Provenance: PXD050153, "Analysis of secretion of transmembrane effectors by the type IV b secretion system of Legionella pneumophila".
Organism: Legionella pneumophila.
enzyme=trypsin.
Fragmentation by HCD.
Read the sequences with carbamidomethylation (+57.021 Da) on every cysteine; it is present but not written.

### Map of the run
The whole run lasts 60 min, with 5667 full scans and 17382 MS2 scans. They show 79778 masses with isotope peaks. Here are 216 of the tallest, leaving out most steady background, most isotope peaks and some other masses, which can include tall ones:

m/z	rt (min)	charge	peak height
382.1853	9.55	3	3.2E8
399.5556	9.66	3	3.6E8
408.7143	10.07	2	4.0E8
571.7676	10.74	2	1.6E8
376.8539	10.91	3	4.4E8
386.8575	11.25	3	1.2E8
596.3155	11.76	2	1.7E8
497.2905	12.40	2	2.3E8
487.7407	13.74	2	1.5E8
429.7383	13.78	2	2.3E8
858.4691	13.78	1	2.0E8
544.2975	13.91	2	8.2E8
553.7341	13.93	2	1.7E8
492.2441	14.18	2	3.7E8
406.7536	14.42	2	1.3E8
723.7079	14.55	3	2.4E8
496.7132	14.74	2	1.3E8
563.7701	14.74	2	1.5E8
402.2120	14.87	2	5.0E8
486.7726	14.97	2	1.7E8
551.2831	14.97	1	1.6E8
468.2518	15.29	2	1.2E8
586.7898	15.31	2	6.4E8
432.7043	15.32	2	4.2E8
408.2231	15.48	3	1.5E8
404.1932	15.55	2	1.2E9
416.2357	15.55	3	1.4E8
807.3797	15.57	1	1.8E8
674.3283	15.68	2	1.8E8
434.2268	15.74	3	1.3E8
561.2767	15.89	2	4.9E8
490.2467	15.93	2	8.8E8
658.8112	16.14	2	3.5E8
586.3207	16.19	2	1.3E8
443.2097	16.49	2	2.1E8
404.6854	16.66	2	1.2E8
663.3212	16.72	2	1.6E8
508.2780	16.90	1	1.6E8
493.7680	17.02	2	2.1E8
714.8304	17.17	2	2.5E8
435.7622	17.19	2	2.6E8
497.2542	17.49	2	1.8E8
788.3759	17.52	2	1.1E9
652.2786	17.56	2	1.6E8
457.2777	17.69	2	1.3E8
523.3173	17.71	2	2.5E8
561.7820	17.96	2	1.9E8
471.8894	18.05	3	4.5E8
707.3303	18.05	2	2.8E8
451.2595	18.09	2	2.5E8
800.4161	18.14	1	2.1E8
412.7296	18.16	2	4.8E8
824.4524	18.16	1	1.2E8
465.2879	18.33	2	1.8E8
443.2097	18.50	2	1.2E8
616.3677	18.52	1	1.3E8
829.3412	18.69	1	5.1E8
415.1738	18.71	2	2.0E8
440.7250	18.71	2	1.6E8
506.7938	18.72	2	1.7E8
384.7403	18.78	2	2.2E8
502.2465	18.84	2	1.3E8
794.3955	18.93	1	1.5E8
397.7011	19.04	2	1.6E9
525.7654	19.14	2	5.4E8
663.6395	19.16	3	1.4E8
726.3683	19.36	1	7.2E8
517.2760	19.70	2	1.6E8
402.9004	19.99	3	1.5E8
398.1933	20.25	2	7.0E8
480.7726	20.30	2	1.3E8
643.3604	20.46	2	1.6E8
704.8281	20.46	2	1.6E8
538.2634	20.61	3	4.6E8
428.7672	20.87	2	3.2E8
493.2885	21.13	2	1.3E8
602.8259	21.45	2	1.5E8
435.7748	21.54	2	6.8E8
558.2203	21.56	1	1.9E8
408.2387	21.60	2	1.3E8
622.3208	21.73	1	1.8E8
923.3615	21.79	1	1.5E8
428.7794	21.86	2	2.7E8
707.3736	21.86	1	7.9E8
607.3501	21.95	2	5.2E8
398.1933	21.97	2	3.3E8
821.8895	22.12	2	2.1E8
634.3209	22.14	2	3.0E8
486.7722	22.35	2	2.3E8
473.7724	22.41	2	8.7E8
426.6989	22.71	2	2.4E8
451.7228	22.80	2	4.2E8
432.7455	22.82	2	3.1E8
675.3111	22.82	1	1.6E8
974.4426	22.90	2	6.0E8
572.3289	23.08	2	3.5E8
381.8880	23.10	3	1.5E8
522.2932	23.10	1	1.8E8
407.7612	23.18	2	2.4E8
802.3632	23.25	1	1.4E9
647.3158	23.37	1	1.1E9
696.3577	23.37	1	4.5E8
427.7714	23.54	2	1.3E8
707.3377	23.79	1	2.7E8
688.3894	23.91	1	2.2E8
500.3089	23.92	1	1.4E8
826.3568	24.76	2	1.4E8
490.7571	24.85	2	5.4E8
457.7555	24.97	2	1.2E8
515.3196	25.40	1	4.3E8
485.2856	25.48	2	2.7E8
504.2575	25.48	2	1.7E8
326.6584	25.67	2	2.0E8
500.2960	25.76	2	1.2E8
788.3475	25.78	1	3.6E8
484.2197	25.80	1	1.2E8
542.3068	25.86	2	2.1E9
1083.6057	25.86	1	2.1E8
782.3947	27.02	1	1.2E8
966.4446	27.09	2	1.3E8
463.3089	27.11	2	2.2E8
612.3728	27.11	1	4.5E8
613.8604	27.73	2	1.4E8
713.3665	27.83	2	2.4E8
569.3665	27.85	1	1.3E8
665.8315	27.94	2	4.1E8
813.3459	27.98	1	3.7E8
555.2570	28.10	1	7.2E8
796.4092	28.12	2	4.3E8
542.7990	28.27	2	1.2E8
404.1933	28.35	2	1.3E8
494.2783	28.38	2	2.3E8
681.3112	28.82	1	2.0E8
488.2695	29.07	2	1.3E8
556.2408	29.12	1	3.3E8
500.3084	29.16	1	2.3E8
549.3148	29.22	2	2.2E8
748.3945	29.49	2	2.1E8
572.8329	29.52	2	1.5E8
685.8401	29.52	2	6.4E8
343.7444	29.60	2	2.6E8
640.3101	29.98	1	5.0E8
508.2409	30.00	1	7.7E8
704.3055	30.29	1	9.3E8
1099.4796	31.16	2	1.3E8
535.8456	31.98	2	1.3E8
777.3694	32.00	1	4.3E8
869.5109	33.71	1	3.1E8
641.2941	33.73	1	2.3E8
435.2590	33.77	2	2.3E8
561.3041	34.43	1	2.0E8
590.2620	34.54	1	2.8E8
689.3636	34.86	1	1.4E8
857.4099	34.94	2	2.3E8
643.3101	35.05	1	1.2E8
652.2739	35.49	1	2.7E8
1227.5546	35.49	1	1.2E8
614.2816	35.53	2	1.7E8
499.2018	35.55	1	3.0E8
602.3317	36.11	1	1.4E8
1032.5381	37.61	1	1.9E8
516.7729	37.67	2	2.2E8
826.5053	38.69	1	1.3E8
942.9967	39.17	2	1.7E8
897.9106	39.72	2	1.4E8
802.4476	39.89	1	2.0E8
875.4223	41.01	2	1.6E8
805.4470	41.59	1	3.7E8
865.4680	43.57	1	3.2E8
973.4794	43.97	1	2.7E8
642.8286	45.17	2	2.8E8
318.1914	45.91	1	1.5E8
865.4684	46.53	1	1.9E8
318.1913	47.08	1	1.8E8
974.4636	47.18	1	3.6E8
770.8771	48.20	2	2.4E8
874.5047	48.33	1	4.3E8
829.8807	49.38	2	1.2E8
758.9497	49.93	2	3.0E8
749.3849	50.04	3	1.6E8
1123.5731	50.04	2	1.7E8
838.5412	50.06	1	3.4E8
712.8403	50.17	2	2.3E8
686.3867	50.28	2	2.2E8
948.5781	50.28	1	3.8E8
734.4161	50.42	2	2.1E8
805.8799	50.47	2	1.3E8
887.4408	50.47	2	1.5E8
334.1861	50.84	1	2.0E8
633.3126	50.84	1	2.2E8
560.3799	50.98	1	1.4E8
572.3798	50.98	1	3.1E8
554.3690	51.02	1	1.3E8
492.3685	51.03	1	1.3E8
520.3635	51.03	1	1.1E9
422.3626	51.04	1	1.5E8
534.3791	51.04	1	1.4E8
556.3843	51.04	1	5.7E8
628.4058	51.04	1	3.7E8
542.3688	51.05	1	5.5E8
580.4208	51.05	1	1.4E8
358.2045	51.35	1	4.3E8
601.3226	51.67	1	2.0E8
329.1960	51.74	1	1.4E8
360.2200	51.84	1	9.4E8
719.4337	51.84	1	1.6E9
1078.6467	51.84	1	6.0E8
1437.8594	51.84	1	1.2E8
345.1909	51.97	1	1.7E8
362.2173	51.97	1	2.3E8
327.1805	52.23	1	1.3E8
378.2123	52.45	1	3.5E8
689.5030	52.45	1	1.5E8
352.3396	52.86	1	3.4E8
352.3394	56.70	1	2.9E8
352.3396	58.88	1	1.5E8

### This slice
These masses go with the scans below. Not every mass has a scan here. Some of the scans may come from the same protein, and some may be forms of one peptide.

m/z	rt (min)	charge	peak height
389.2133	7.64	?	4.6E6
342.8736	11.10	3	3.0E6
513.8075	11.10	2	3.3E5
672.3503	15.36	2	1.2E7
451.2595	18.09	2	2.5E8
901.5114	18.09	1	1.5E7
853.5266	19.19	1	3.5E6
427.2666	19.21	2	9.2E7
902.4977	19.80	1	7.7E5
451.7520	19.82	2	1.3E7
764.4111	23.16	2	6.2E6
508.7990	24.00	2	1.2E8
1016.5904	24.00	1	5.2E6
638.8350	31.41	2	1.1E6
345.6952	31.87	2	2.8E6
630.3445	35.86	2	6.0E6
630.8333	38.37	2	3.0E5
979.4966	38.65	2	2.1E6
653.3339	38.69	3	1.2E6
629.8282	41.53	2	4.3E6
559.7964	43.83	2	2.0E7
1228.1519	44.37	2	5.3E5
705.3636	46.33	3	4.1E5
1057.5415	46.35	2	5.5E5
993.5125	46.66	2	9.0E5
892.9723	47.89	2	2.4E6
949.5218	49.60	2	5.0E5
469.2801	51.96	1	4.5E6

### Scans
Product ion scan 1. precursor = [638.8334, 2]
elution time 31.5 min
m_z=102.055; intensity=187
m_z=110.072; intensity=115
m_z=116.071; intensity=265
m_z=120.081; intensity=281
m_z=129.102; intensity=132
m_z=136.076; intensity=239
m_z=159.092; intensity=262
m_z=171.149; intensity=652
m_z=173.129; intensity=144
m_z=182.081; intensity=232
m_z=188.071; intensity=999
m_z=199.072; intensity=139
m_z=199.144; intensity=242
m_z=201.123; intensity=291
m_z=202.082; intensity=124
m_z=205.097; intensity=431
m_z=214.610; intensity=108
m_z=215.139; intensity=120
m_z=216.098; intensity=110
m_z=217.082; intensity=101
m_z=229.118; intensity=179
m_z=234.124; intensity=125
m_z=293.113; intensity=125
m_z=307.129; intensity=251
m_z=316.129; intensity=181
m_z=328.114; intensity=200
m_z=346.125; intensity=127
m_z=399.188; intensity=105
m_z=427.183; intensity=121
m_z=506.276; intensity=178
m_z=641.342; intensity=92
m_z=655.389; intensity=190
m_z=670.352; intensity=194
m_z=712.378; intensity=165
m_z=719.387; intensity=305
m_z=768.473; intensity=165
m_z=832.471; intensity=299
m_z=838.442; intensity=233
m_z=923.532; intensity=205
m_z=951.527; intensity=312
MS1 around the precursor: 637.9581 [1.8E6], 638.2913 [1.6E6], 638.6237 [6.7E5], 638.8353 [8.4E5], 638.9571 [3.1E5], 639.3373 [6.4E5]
Fragment assignments: y4+ 506.276; y6+ +NV 719.387; y7+ +I 832.471; b2+ +Q[Deamidated]S 217.082; b3+ +E 346.125; y6-CH4SO+ 655.389; y7-CH4SO+ 768.473; b2-H2O+ 199.072; b3-H2O+ 328.114; b4-H2O+ 427.183; a1+ 102.055
Leading candidate: Q[Deamidated]SEVINVLM[Oxidation]AR, probability 0.99

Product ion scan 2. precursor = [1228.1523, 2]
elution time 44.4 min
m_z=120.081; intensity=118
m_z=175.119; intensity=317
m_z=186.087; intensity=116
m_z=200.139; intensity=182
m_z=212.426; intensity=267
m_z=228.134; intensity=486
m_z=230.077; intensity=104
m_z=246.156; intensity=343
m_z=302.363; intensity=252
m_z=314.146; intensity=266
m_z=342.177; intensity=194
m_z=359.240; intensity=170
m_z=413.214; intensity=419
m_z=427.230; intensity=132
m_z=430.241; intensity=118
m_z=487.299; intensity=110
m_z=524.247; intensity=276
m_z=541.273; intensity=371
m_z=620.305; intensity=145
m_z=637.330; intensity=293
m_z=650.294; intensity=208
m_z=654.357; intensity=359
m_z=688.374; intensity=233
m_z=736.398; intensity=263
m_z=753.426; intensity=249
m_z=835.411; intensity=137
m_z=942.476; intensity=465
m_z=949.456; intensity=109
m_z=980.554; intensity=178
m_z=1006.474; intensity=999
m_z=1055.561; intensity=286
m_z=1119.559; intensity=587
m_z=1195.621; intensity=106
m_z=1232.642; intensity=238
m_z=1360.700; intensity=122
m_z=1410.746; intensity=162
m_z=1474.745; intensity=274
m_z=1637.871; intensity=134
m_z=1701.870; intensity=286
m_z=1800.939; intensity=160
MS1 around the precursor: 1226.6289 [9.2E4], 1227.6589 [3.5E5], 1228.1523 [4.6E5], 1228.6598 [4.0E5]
Fragment assignments: y1+ +R 175.119; y2+ +A 246.156; y3+ +I 359.240; y4+ +Q 487.299; y6+ +SN 688.374; y7+ +M[Oxidation] 835.411; y8+ +N 949.456; y9+ +G 1006.474; y10+ +I 1119.559; y11+ +I 1232.642; y12+ +Q 1360.700; y13+ +N 1474.745; y15+ +NL 1701.870; y16+ +V 1800.939; b2+ +NL 228.134; b3+ +N 342.177; b4+ +A 413.214; b5+ +Q 541.273; b6+ +I 654.357; b7+ +V 753.426; b9+ +NL 980.554; y9-CH4SO+ 942.476; y10-CH4SO+ 1055.561; y13-CH4SO+ 1410.746; y15-CH4SO+ 1637.871; b5-NH3+ 524.247; b6-NH3+ 637.330; b7-NH3+ 736.398; a2+ 200.139; internal-NA 186.087; internal-NAQ 314.146; internal-LNAQ 427.230
Leading candidate: NLNAQIVNLNQIIGNM[Oxidation]SNQIAR with an M+1 precursor, probability 0.99

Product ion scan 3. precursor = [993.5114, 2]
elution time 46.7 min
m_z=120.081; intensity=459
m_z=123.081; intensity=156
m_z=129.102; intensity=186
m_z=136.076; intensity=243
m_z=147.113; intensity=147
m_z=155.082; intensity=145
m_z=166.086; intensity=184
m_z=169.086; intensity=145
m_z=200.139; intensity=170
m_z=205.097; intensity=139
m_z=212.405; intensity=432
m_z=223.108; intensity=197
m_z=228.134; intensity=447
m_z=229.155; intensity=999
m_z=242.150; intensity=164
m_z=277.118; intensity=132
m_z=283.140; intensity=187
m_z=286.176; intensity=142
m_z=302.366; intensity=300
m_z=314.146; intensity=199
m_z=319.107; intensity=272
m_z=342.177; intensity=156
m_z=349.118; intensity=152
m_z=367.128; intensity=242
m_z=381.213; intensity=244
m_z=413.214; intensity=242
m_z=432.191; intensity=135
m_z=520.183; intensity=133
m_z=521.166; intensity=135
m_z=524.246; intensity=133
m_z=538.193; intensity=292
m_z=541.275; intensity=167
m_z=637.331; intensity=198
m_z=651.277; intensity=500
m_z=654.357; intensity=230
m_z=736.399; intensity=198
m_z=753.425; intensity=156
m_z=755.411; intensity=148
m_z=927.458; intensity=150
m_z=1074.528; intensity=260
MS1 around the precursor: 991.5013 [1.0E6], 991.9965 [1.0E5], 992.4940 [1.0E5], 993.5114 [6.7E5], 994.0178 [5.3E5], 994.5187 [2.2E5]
Fragment assignments: y3+ +M[Oxidation]SN 367.128; y5+ +GN 538.193; y6+ +I 651.277; b2+ +NL 228.134; b3+ +N 342.177; b4+ +A 413.214; b5+ +Q 541.275; b6+ +I 654.357; b7+ +V 753.425; y3-H2O+ 349.118; y5-H2O+ 520.183; y5-NH3+ 521.166; b5-NH3+ 524.246; b6-NH3+ 637.331; b7-NH3+ 736.399; a2+ 200.139; internal-NAQ 314.146; internal-GNM[Oxidation] 319.107; internal-IGNM[Oxidation] 432.191
Leading candidate: NLNAQIVNLNQIIGNM[Oxidation]SN, probability 0.99

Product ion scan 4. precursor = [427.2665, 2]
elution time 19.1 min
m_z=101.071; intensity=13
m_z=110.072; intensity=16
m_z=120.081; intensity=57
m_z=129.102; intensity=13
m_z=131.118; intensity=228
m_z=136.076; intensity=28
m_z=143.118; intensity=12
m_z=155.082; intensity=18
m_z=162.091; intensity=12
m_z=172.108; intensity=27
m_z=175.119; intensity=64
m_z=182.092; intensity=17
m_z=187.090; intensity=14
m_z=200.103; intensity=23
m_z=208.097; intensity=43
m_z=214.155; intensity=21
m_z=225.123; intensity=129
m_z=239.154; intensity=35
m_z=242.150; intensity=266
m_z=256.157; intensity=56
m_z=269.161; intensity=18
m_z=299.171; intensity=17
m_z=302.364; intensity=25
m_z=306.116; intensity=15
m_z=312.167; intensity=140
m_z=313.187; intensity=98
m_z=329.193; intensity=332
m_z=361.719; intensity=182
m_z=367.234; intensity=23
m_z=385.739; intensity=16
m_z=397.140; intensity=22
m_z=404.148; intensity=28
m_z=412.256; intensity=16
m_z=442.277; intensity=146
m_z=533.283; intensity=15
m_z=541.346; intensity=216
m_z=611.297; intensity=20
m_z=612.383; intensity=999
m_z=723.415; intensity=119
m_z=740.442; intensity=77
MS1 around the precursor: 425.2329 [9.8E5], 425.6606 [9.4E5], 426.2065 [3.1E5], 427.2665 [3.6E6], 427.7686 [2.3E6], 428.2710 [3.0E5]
Fragment assignments: y1+ +R 175.119; y3+ +PG 329.193; y4+ +I 442.277; y5+ +V 541.346; y6+ +A 612.383; y7+ +Q 740.442; b2+ +IQ 242.150; b3+ +A 313.187; b4+ +V 412.256; y3-NH3+ 312.167; y7-NH3+ 723.415; b2-NH3+ 225.123; a2+ 214.155; internal-PG 155.082; internal-QA-CO 172.108; internal-QA 200.103; internal-QAV 299.171; internal-VIPG 367.234; immonium Q 101.071
Leading candidate: IQAVIPGR, probability 0.99

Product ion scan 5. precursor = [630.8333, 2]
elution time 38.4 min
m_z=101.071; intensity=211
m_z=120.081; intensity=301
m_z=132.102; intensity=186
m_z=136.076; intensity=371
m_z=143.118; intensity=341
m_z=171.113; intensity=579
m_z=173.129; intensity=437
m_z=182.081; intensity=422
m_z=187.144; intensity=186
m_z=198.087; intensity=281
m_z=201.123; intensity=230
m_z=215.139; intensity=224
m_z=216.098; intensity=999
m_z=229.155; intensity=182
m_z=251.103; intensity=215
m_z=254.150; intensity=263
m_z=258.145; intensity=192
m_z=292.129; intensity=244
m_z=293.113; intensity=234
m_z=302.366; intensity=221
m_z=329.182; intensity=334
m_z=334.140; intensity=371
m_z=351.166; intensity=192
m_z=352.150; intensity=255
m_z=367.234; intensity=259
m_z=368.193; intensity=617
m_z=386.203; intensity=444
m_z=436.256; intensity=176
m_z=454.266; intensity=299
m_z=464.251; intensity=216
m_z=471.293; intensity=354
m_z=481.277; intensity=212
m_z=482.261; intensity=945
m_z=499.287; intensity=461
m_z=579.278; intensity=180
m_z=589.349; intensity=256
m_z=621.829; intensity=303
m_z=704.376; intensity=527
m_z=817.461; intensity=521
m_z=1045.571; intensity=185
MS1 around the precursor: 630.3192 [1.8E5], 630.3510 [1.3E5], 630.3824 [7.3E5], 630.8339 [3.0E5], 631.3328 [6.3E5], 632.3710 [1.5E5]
Fragment assignments: y5+ 589.349; y6+ +N[Deamidated] 704.376; y7+ +I 817.461; y9+ +EV 1045.571; b2+ +QS 216.098; b2-H2O+ 198.087; a1+ 101.071; precursor-H2O++ 621.829
Leading candidate: QSEVIN[Deamidated]VLMAR, probability 0.60

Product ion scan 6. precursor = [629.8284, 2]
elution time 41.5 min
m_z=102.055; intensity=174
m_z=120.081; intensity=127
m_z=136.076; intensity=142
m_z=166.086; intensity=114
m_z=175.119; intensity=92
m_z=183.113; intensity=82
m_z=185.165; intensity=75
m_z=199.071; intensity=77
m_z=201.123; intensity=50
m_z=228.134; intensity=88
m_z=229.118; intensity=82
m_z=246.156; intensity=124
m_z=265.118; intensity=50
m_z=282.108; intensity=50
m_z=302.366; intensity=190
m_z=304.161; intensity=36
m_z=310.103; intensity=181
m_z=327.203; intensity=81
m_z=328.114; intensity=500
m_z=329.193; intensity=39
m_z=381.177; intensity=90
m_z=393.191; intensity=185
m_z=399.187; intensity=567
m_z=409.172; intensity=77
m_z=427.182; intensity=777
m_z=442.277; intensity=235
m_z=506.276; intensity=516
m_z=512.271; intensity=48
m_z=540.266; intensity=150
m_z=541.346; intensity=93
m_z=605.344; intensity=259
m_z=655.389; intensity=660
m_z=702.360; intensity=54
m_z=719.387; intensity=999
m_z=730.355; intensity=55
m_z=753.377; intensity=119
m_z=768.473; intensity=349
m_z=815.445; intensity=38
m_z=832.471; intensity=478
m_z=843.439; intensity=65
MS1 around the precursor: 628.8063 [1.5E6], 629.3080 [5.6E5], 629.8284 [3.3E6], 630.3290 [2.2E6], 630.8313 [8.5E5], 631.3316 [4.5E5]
Compared with scan 1, the neutral mass is about 18.01 Da lighter. Recurring here: that scan's y4+, y6+ and y7+. Shifted by that mass: that scan's b2+ to 199.071, b3+ to 328.114.
Fragment assignments: y1+ +R 175.119; y2+ +A 246.156; y3+ +M[Oxidation] 393.191; y4+ +L 506.276; y5+ +V 605.344; y6+ +N 719.387; y7+ +I 832.471; b2+ +[Gln->pyro-Glu]-QS 199.071; b3+ +E 328.114; b4+ +V 427.182; b5+ +I 540.266; b7+ +NV 753.377; y3-CH4SO+ 329.193; y4-CH4SO+ 442.277; y5-CH4SO+ 541.346; y6-CH4SO+ 655.389; y6-NH3+ 702.360; y7-CH4SO+ 768.473; y7-NH3+ 815.445; b3-H2O+ 310.103; b4-H2O+ 409.172; a4+ 399.187; a5+ 512.271; internal-EV-CO 201.123; internal-IN 228.134; internal-EV 229.118; internal-VIN 327.203; immonium E 102.055
Leading candidate: [Gln->pyro-Glu]-QSEVINVLM[Oxidation]AR, probability 0.99

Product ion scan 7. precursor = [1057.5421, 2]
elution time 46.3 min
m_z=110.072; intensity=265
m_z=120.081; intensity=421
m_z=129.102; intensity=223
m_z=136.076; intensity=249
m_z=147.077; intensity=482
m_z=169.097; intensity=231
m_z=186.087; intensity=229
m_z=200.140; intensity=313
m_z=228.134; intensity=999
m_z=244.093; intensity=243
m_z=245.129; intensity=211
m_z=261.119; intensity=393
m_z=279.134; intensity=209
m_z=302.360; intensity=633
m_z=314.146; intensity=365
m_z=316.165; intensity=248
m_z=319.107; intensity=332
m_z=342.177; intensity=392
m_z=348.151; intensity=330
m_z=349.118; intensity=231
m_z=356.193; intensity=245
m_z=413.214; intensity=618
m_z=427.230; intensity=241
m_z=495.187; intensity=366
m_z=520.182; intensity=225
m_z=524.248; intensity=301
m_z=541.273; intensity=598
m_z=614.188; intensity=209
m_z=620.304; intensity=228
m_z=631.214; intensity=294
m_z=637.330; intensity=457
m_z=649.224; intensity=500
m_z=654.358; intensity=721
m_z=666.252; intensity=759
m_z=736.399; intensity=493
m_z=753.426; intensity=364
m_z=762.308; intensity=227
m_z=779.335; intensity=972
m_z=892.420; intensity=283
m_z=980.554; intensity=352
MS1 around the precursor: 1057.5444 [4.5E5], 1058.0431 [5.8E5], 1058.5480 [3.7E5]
Relative to scan 3, the neutral mass is about 128.06 Da heavier. Shared peaks include scan 3's b2+, b3+, b4+, b5+, b6+ and b7+. Moved by the same mass: that scan's y3+ to 495.187 (y4+ here), y5+ to 666.252 (y6+ here), y6+ to 779.335 (y7+ here).
Fragment assignments: y1+ +Q 147.077; y2+ +N 261.119; y3+ +S 348.151; y4+ +M[Oxidation] 495.187; y6+ +GN 666.252; y7+ +I 779.335; y8+ +I 892.420; b2+ +NL 228.134; b3+ +N 342.177; b4+ +A 413.214; b5+ +Q 541.273; b6+ +I 654.358; b7+ +V 753.426; b9+ +NL 980.554; y2-NH3+ 244.093; y6-NH3+ 649.224; y7-NH3+ 762.308; b5-NH3+ 524.248; b6-NH3+ 637.330; b7-NH3+ 736.399; a2+ 200.140; internal-NA 186.087; internal-NAQ 314.146; internal-GNM[Oxidation] 319.107; internal-NM[Oxidation]S 349.118; internal-LNQ 356.193; internal-LNAQ 427.230
Leading candidate: NLNAQIVNLNQIIGNM[Oxidation]SNQ, probability 0.99

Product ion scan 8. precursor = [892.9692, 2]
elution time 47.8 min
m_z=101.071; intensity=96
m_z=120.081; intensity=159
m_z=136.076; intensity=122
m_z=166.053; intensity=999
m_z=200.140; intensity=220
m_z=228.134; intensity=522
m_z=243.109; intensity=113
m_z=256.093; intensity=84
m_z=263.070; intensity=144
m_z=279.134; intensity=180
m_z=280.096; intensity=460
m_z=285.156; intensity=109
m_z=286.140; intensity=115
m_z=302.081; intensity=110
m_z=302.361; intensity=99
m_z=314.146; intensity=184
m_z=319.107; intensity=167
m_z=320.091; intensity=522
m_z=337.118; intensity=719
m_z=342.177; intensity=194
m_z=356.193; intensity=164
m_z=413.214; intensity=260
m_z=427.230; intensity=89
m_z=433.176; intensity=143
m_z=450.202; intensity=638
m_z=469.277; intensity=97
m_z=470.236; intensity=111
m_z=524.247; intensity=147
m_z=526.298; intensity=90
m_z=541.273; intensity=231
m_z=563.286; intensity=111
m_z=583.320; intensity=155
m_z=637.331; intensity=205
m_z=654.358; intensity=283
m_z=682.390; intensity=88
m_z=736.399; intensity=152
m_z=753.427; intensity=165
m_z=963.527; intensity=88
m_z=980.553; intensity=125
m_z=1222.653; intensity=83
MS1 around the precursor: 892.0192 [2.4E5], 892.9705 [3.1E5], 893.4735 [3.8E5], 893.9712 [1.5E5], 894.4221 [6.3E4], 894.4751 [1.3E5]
Relative to scan 3, the neutral mass is about 201.08 Da lighter. Shared peaks include scan 3's b2+, b3+, b4+, b5+, b6+ and b7+. Moved by the same mass: that scan's y5+ to 337.118 (y3+ here), y6+ to 450.202 (y4+ here).
Fragment assignments: y1+ +M[Oxidation] 166.053; y2+ +N 280.096; y3+ +G 337.118; y4+ +I 450.202; y5+ +I 563.286; b2+ +NL 228.134; b3+ +N 342.177; b4+ +A 413.214; b5+ +Q 541.273; b6+ +I 654.358; b7+ +V 753.427; b9+ +NL 980.553; b11+ +NQ 1222.653; y2-NH3+ 263.070; y3-H2O+ 319.107; y3-NH3+ 320.091; y4-NH3+ 433.176; b5-NH3+ 524.247; b6-NH3+ 637.331; b7-NH3+ 736.399; b9-NH3+ 963.527; a2+ 200.140; internal-NQ 243.109; internal-IGN 285.156; internal-NAQ 314.146; internal-LNQ 356.193; internal-LNAQ 427.230; internal-LNQI 469.277; internal-NLNQ 470.236; immonium Q 101.071
Leading candidate: NLNAQIVNLNQIIGNM[Oxidation], probability 0.99

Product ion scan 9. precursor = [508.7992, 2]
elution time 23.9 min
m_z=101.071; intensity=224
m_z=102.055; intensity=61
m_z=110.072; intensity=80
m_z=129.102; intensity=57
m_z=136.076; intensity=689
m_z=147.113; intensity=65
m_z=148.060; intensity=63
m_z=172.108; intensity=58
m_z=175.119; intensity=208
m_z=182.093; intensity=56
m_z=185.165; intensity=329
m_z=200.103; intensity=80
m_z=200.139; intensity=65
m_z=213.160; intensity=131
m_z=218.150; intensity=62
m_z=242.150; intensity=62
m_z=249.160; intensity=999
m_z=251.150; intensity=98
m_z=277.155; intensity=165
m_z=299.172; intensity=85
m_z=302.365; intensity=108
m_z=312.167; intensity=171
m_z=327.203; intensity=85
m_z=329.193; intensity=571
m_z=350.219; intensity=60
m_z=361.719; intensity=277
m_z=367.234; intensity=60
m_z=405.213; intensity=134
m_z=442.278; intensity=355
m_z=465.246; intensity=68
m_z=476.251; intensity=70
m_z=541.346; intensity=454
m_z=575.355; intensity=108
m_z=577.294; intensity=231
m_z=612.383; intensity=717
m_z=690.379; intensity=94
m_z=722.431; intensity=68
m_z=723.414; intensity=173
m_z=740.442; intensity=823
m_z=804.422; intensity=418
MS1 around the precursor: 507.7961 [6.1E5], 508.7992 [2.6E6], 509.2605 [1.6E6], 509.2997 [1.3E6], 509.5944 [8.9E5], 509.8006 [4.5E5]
Compared with scan 4, this peptide measures about 163.07 Da heavier. Shared peaks include scan 4's y1+, y3+, y4+, y5+, y6+ and y7+. Shifted by that mass: that scan's b2+ to 405.213 (b3+ here), b3+ to 476.251 (b4+ here).
Fragment assignments: y1+ +R 175.119; y3+ +PG 329.193; y4+ +I 442.278; y5+ +V 541.346; y6+ +A 612.383; y7+ +Q 740.442; b2+ +YI 277.155; b3+ +Q 405.213; b4+ +A 476.251; y3-NH3+ 312.167; y7-NH3+ 723.414; a2+ 249.160; internal-QA-CO 172.108; internal-VI-CO 185.165; internal-QA 200.103; internal-VI 213.160; internal-IQ 242.150; internal-QAV 299.172; internal-VIPG 367.234; immonium Q 101.071; immonium Y 136.076
Leading candidate: YIQAVIPGR, probability 0.99

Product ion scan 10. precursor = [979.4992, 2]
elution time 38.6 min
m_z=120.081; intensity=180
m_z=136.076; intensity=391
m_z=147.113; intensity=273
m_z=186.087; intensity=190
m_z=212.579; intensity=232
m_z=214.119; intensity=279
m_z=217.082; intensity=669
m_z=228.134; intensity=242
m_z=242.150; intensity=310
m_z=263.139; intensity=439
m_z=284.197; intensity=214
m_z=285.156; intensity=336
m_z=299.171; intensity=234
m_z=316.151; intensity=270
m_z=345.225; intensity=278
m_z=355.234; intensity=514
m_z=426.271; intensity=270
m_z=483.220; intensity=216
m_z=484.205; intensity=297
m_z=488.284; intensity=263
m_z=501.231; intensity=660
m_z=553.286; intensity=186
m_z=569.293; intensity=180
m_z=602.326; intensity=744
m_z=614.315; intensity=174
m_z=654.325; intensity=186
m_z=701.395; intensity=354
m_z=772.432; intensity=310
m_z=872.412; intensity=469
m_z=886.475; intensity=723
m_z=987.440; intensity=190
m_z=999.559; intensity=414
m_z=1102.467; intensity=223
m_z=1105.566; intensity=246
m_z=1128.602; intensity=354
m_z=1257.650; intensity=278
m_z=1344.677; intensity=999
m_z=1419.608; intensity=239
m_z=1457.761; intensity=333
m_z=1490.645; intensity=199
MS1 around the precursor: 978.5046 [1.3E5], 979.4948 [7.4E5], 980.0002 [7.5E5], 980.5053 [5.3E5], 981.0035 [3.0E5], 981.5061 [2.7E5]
Fragment assignments: y1+ +K 147.113; y4+ +NNI 488.284; y5+ +N 602.326; y6+ +V 701.395; y7+ +A 772.432; y8+ +N 886.475; y9+ +I 999.559; y10+ +Q[Deamidated] 1128.602; y11+ +E 1257.650; y12+ +S 1344.677; y13+ +L 1457.761; b2+ +SE 217.082; b3+ +V 316.151; b5+ +NA 501.231; b6+ +L 614.315; b5-H2O+ 483.220; b5-NH3+ 484.205; internal-NA 186.087; internal-VN 214.119; internal-IN 228.134; internal-VNA 285.156; internal-NAL 299.171
Leading candidate: SEVNALSEQ[Deamidated]INAVNNNIK, probability 0.99

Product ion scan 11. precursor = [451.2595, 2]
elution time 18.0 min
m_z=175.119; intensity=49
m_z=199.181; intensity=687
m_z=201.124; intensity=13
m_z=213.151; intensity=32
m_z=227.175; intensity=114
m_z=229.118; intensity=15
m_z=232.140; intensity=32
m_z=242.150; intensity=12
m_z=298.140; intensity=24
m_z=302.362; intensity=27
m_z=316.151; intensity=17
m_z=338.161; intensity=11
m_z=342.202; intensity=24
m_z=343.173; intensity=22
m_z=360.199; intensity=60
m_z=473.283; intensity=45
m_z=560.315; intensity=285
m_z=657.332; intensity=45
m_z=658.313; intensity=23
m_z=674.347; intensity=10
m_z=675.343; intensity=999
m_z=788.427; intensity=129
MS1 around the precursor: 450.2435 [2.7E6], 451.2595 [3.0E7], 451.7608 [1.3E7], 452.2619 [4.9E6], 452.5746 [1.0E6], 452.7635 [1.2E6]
Fragment assignments: y1+ +R 175.119; y2+ +G 232.140; y3+ +Q 360.199; y4+ +L 473.283; y5+ +S 560.315; y6+ +D 675.343; y7+ +I 788.427; b2+ +LI 227.175; b3+ +D 342.202; y3-NH3+ 343.173; y6-H2O+ 657.332; y6-NH3+ 658.313; a2+ 199.181; internal-SL 201.124; internal-ID 229.118; internal-LQ 242.150; internal-IDS-H2O 298.140; internal-IDS 316.151
Leading candidate: LIDSLQGR, probability 0.99

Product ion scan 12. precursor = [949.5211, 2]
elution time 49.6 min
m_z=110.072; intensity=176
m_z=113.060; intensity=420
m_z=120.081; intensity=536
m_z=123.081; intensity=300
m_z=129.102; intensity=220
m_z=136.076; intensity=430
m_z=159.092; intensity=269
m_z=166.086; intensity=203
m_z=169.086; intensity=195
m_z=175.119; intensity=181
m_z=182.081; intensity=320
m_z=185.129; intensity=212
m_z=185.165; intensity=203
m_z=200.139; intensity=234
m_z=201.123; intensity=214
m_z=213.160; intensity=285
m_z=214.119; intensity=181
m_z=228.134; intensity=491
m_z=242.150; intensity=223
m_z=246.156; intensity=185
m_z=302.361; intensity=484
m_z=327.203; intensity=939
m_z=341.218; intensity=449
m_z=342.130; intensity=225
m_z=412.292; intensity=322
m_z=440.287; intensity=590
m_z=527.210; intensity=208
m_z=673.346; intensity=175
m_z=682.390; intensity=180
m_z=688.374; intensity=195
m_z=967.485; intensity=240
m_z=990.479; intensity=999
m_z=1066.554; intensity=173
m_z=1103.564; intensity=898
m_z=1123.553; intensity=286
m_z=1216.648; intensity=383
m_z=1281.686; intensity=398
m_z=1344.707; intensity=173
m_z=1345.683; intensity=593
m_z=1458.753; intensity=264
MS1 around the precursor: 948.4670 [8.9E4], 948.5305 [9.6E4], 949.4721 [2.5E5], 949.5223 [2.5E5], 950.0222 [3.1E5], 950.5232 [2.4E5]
Fragment assignments: y1+ +R 175.119; y2+ +A 246.156; y6+ 688.374; y9+ +GNM 990.479; y10+ +I 1103.564; y11+ +I 1216.648; y12+ +Q 1344.707; y13+ +N 1458.753; b2+ +IV 213.160; b3+ +N 327.203; b4+ +L 440.287; b6+ +NQ 682.390; a2+ 185.165; a4+ 412.292; internal-IA 185.129; internal-NL-CO 200.139; internal-VN 214.119; internal-NL 228.134; internal-QI 242.150
Leading candidate: IVNLNQIIGNMSNQIAR, probability 0.99

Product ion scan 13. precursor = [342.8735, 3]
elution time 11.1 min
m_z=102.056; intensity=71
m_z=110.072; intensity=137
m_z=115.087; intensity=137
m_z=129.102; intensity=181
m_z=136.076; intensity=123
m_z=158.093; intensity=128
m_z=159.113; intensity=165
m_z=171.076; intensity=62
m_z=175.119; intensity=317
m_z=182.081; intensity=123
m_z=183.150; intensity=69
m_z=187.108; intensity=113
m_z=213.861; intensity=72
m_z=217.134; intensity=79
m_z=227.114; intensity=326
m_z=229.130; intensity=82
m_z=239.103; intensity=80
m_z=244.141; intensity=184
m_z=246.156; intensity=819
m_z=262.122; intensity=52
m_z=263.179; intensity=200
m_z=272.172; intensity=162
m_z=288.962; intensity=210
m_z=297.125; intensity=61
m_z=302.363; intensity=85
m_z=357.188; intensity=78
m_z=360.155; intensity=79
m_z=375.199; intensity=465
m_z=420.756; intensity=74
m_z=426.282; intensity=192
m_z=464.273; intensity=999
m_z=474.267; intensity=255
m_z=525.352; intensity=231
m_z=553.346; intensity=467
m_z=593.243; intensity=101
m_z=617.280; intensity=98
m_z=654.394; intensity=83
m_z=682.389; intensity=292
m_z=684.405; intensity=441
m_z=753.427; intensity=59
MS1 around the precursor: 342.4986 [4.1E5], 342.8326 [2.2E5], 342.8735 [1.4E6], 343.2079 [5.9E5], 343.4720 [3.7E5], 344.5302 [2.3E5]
Fragment assignments: y1+ +R 175.119; y2+ +A 246.156; y3+ +Q[Deamidated] 375.199; y4+ +V 474.267; y6+ +PI 684.405; y7++ +R 420.756; y8++ +S 464.273; b2+ +VS 187.108; b5+ +RPI 553.346; y1-NH3+ 158.093; y2-NH3+ 229.130; y3-H2O+ 357.188; a2+ 159.113; a5+ 525.352; internal-SR 244.141
Leading candidate: VSRPIVQ[Deamidated]AR, probability 0.99

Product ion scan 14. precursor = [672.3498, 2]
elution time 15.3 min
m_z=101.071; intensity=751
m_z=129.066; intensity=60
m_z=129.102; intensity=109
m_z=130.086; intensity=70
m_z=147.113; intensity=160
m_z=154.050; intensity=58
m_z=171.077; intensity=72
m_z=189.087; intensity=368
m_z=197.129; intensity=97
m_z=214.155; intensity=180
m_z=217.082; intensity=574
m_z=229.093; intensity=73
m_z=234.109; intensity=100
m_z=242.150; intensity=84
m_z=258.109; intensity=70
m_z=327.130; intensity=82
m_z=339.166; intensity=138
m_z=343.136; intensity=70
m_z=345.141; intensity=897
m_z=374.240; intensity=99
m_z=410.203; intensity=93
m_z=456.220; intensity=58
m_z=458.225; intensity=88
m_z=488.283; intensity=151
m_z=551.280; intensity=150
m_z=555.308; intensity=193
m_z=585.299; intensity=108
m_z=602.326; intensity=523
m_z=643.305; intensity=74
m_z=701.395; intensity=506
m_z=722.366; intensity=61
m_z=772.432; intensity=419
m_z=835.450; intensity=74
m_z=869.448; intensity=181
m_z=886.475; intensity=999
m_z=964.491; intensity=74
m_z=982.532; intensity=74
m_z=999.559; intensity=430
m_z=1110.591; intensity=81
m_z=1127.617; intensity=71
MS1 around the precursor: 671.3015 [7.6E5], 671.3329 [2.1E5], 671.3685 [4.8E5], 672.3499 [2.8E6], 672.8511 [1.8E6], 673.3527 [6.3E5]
Compared with scan 10, the neutral mass is about 614.30 Da lighter. The peaks in common include that scan's b2+, y1+, y4+, y5+, y6+, y7+, y8+ and y9+.
Fragment assignments: y1+ +K 147.113; y3+ +NI 374.240; y4+ +N 488.283; y5+ +N 602.326; y6+ +V 701.395; y7+ +A 772.432; y8+ +N 886.475; y9+ +I 999.559; y10+ +Q 1127.617; b2+ +SE 217.082; b3+ +Q 345.141; b4+ +I 458.225; b6+ +NA 643.305; y1-H2O+ 129.102; y1-NH3+ 130.086; y5-NH3+ 585.299; y8-NH3+ 869.448; y9-NH3+ 982.532; y10-NH3+ 1110.591; b3-H2O+ 327.130; a2+ 189.087; internal-QI-CO 214.155; internal-NN 229.093; internal-QI 242.150; internal-EQ 258.109; internal-NNN 343.136; internal-NNNI 456.220; immonium Q 101.071
Leading candidate: SEQINAVNNNIK, probability 0.99

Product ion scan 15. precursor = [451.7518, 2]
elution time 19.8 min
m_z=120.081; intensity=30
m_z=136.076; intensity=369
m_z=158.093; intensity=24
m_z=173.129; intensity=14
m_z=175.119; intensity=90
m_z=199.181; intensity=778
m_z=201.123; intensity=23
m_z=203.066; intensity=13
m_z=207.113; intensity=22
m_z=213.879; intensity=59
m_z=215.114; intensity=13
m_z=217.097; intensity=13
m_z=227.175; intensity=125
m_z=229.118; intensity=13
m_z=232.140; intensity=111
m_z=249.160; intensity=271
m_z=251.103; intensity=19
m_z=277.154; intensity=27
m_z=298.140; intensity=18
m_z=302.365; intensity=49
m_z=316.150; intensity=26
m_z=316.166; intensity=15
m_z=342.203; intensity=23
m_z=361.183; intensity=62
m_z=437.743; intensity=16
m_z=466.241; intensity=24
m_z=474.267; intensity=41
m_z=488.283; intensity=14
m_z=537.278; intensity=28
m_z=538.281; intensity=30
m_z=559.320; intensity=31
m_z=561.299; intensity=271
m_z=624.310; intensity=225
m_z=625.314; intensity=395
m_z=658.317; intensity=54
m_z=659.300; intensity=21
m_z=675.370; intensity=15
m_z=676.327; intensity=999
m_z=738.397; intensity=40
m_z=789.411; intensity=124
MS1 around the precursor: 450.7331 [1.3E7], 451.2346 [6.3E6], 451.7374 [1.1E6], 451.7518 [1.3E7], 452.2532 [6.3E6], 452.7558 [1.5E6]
Against scan 11, the neutral mass is about 0.98 Da heavier. Recurring here: that scan's b2+, b3+, y1+ and y2+. Shifted by that mass: scan 11's y3+ to 361.183, y4+ to 474.267, y5+ to 561.299, y6+ to 676.327, y7+ to 789.411.
Fragment assignments: y1+ +R 175.119; y2+ +G 232.140; y3+ +Q[Deamidated] 361.183; y4+ +L 474.267; y5+ +S 561.299; y6+ +D 676.327; y7+ +I 789.411; b2+ +LI 227.175; b3+ +D 342.203; y1-NH3+ 158.093; y2-NH3+ 215.114; y6-H2O+ 658.317; y6-NH3+ 659.300; a2+ 199.181; internal-SL-CO 173.129; internal-SL 201.123; internal-DS 203.066; internal-ID 229.118; internal-IDS-H2O 298.140; internal-IDS 316.150
Leading candidate: LIDSLQ[Deamidated]GR, probability 0.99

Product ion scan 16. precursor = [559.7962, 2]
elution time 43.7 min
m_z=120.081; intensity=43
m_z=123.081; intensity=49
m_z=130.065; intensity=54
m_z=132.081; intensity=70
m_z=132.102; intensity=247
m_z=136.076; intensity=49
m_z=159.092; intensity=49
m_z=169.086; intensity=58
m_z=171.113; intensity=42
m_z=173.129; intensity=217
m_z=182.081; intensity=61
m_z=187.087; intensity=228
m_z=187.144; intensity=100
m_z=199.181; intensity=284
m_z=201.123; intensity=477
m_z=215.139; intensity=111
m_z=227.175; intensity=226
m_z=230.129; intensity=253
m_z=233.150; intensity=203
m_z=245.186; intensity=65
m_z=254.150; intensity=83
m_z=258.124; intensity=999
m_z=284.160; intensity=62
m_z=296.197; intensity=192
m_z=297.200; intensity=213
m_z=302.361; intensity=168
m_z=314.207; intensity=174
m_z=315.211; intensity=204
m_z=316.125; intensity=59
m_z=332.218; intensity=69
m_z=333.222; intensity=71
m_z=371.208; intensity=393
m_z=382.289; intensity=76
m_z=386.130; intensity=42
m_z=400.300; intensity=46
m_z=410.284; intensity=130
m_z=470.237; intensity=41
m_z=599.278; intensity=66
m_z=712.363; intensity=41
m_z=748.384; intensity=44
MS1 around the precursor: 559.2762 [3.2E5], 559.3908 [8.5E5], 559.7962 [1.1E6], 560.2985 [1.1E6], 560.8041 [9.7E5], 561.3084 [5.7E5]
Fragment assignments: y1+ +L 132.102; y2+ +T 233.150; y8+ 748.384; b2+ +AW 258.124; b3+ +L 371.208; y2-H2O+ 215.139; a2+ 230.129; internal-GSNG 316.125; immonium W 159.092
Leading candidate: AWLIGSNGSTL, probability 0.65

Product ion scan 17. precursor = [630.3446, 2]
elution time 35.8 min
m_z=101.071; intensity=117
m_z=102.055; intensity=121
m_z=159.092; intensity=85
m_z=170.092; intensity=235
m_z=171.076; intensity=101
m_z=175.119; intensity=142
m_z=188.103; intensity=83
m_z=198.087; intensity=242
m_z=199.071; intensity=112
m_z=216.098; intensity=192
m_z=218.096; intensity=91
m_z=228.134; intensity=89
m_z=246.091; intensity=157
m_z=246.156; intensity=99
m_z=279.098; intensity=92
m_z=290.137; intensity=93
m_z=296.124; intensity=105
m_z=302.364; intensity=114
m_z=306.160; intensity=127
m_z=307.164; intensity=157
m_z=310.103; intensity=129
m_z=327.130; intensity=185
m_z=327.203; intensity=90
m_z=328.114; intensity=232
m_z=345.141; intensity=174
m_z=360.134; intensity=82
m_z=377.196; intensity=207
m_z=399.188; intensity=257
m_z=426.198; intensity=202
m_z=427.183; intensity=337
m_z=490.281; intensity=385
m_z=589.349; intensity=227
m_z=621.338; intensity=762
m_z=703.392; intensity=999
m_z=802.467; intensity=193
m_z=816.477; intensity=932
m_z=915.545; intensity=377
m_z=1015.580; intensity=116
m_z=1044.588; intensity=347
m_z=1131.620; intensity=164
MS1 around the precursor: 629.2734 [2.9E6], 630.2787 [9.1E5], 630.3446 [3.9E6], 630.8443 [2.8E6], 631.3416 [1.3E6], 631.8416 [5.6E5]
Fragment assignments: y1+ +R 175.119; y2+ +A 246.156; y3+ +M 377.196; y4+ +L 490.281; y5+ +V 589.349; y6+ +N 703.392; y7+ +I 816.477; y8+ +V 915.545; y9+ +E 1044.588; y10+ +S 1131.620; b2+ +QS 216.098; b3+ +E 345.141; b2-H2O+ 198.087; b2-NH3+ 199.071; b3-H2O+ 327.130; b3-NH3+ 328.114; b4-H2O+ 426.198; b4-NH3+ 427.183; a1+ 101.071; a2+ 188.103; precursor-H2O++ 621.338; internal-IN 228.134; internal-VIN 327.203; immonium E 102.055
Leading candidate: QSEVINVLMAR, probability 0.99

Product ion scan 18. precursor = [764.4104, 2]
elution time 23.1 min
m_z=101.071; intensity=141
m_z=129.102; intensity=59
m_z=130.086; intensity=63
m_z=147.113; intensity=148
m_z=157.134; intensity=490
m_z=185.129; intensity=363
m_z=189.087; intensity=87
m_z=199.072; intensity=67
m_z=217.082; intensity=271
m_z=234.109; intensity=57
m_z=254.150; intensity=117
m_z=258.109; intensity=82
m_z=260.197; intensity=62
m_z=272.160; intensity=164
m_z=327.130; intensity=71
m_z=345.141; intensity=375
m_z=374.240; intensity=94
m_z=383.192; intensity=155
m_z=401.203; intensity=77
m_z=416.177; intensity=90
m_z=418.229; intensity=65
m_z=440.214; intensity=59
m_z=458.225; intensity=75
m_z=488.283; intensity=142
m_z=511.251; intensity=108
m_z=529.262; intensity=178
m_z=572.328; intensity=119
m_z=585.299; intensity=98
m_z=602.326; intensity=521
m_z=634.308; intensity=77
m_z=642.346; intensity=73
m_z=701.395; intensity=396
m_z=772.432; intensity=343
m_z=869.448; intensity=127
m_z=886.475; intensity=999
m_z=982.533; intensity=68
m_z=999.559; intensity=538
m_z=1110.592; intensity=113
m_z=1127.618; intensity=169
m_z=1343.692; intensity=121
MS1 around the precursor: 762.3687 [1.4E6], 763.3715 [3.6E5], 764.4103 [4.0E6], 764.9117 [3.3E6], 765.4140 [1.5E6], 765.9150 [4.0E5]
Relative to scan 14, the neutral mass is about 184.12 Da heavier. Recurring here: that scan's y3+, y4+, y5+, y6+, y7+, y8+, y9+ and y10+. Moved by the same mass: that scan's b2+ to 401.203 (b4+ here), b3+ to 529.262 (b5+ here), b4+ to 642.346 (b6+ here).
Fragment assignments: y1+ +K 147.113; y2+ +I 260.197; y3+ +N 374.240; y4+ +N 488.283; y5+ +N 602.326; y6+ +V 701.395; y7+ +A 772.432; y8+ +N 886.475; y9+ +I 999.559; y10+ +Q 1127.618; y12+ +SE 1343.692; b2+ +AL 185.129; b3+ +S 272.160; b4+ +E 401.203; b5+ +Q 529.262; b6+ +I 642.346; y1-H2O+ 129.102; y1-NH3+ 130.086; y5-NH3+ 585.299; y8-NH3+ 869.448; y9-NH3+ 982.533; y10-NH3+ 1110.592; b3-H2O+ 254.150; b4-H2O+ 383.192; b5-H2O+ 511.251; a2+ 157.134; internal-SE-CO 189.087; internal-SE-H2O 199.072; internal-SE 217.082; internal-EQ 258.109; internal-SEQ-H2O 327.130; internal-SEQ 345.141; internal-LSEQ 458.225; immonium Q 101.071
Leading candidate: ALSEQINAVNNNIK, probability 0.99

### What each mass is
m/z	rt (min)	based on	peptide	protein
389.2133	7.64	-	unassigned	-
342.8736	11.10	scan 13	VSRPIVQ[Deamidated]AR	dotF
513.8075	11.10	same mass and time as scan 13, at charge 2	VSRPIVQ[Deamidated]AR	dotF
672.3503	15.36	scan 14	SEQINAVNNNIK	dotF
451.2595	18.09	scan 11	LIDSLQGR	dotF
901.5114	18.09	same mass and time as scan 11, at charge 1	LIDSLQGR	dotF
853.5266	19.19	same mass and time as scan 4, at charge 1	IQAVIPGR	dotF
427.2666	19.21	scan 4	IQAVIPGR	dotF
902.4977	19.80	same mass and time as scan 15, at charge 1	LIDSLQ[Deamidated]GR	dotF
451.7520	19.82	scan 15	LIDSLQ[Deamidated]GR	dotF
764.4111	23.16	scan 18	ALSEQINAVNNNIK	dotF
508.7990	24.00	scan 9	YIQAVIPGR	dotF
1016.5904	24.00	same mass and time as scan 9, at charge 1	YIQAVIPGR	dotF
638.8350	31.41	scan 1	Q[Deamidated]SEVINVLM[Oxidation]AR	dotF
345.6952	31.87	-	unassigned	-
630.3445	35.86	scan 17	QSEVINVLMAR	dotF
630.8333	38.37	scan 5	QSEVIN[Deamidated]VLMAR (uncertain)	dotF, if the peptide is right
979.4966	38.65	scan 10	SEVNALSEQ[Deamidated]INAVNNNIK	dotF
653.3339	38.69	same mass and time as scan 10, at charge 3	SEVNALSEQ[Deamidated]INAVNNNIK	dotF
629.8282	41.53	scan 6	[Gln->pyro-Glu]-QSEVINVLM[Oxidation]AR	dotF
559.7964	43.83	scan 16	AWLIGSNGSTL (uncertain)	dotF, if the peptide is right
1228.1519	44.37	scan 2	NLNAQIVNLNQIIGNM[Oxidation]SNQIAR with an M+1 precursor	dotF
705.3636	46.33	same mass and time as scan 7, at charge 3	NLNAQIVNLNQIIGNM[Oxidation]SNQ	dotF
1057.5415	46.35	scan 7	NLNAQIVNLNQIIGNM[Oxidation]SNQ	dotF
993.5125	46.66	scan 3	NLNAQIVNLNQIIGNM[Oxidation]SN	dotF
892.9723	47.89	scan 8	NLNAQIVNLNQIIGNM[Oxidation]	dotF
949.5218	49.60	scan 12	IVNLNQIIGNMSNQIAR	dotF
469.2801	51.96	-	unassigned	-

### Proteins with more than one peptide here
- Scans 1, 2, 3, 4, 6, 7, 8, 9, 10, 11, 12, 13, 14, 15, 17 and 18: 13 peptides of DotF (dotF, O54615). These scans cover residues 140-190, 199-207, 211-219 and 246-253 of its 269 residues. Scans 5 and 16 may belong here too.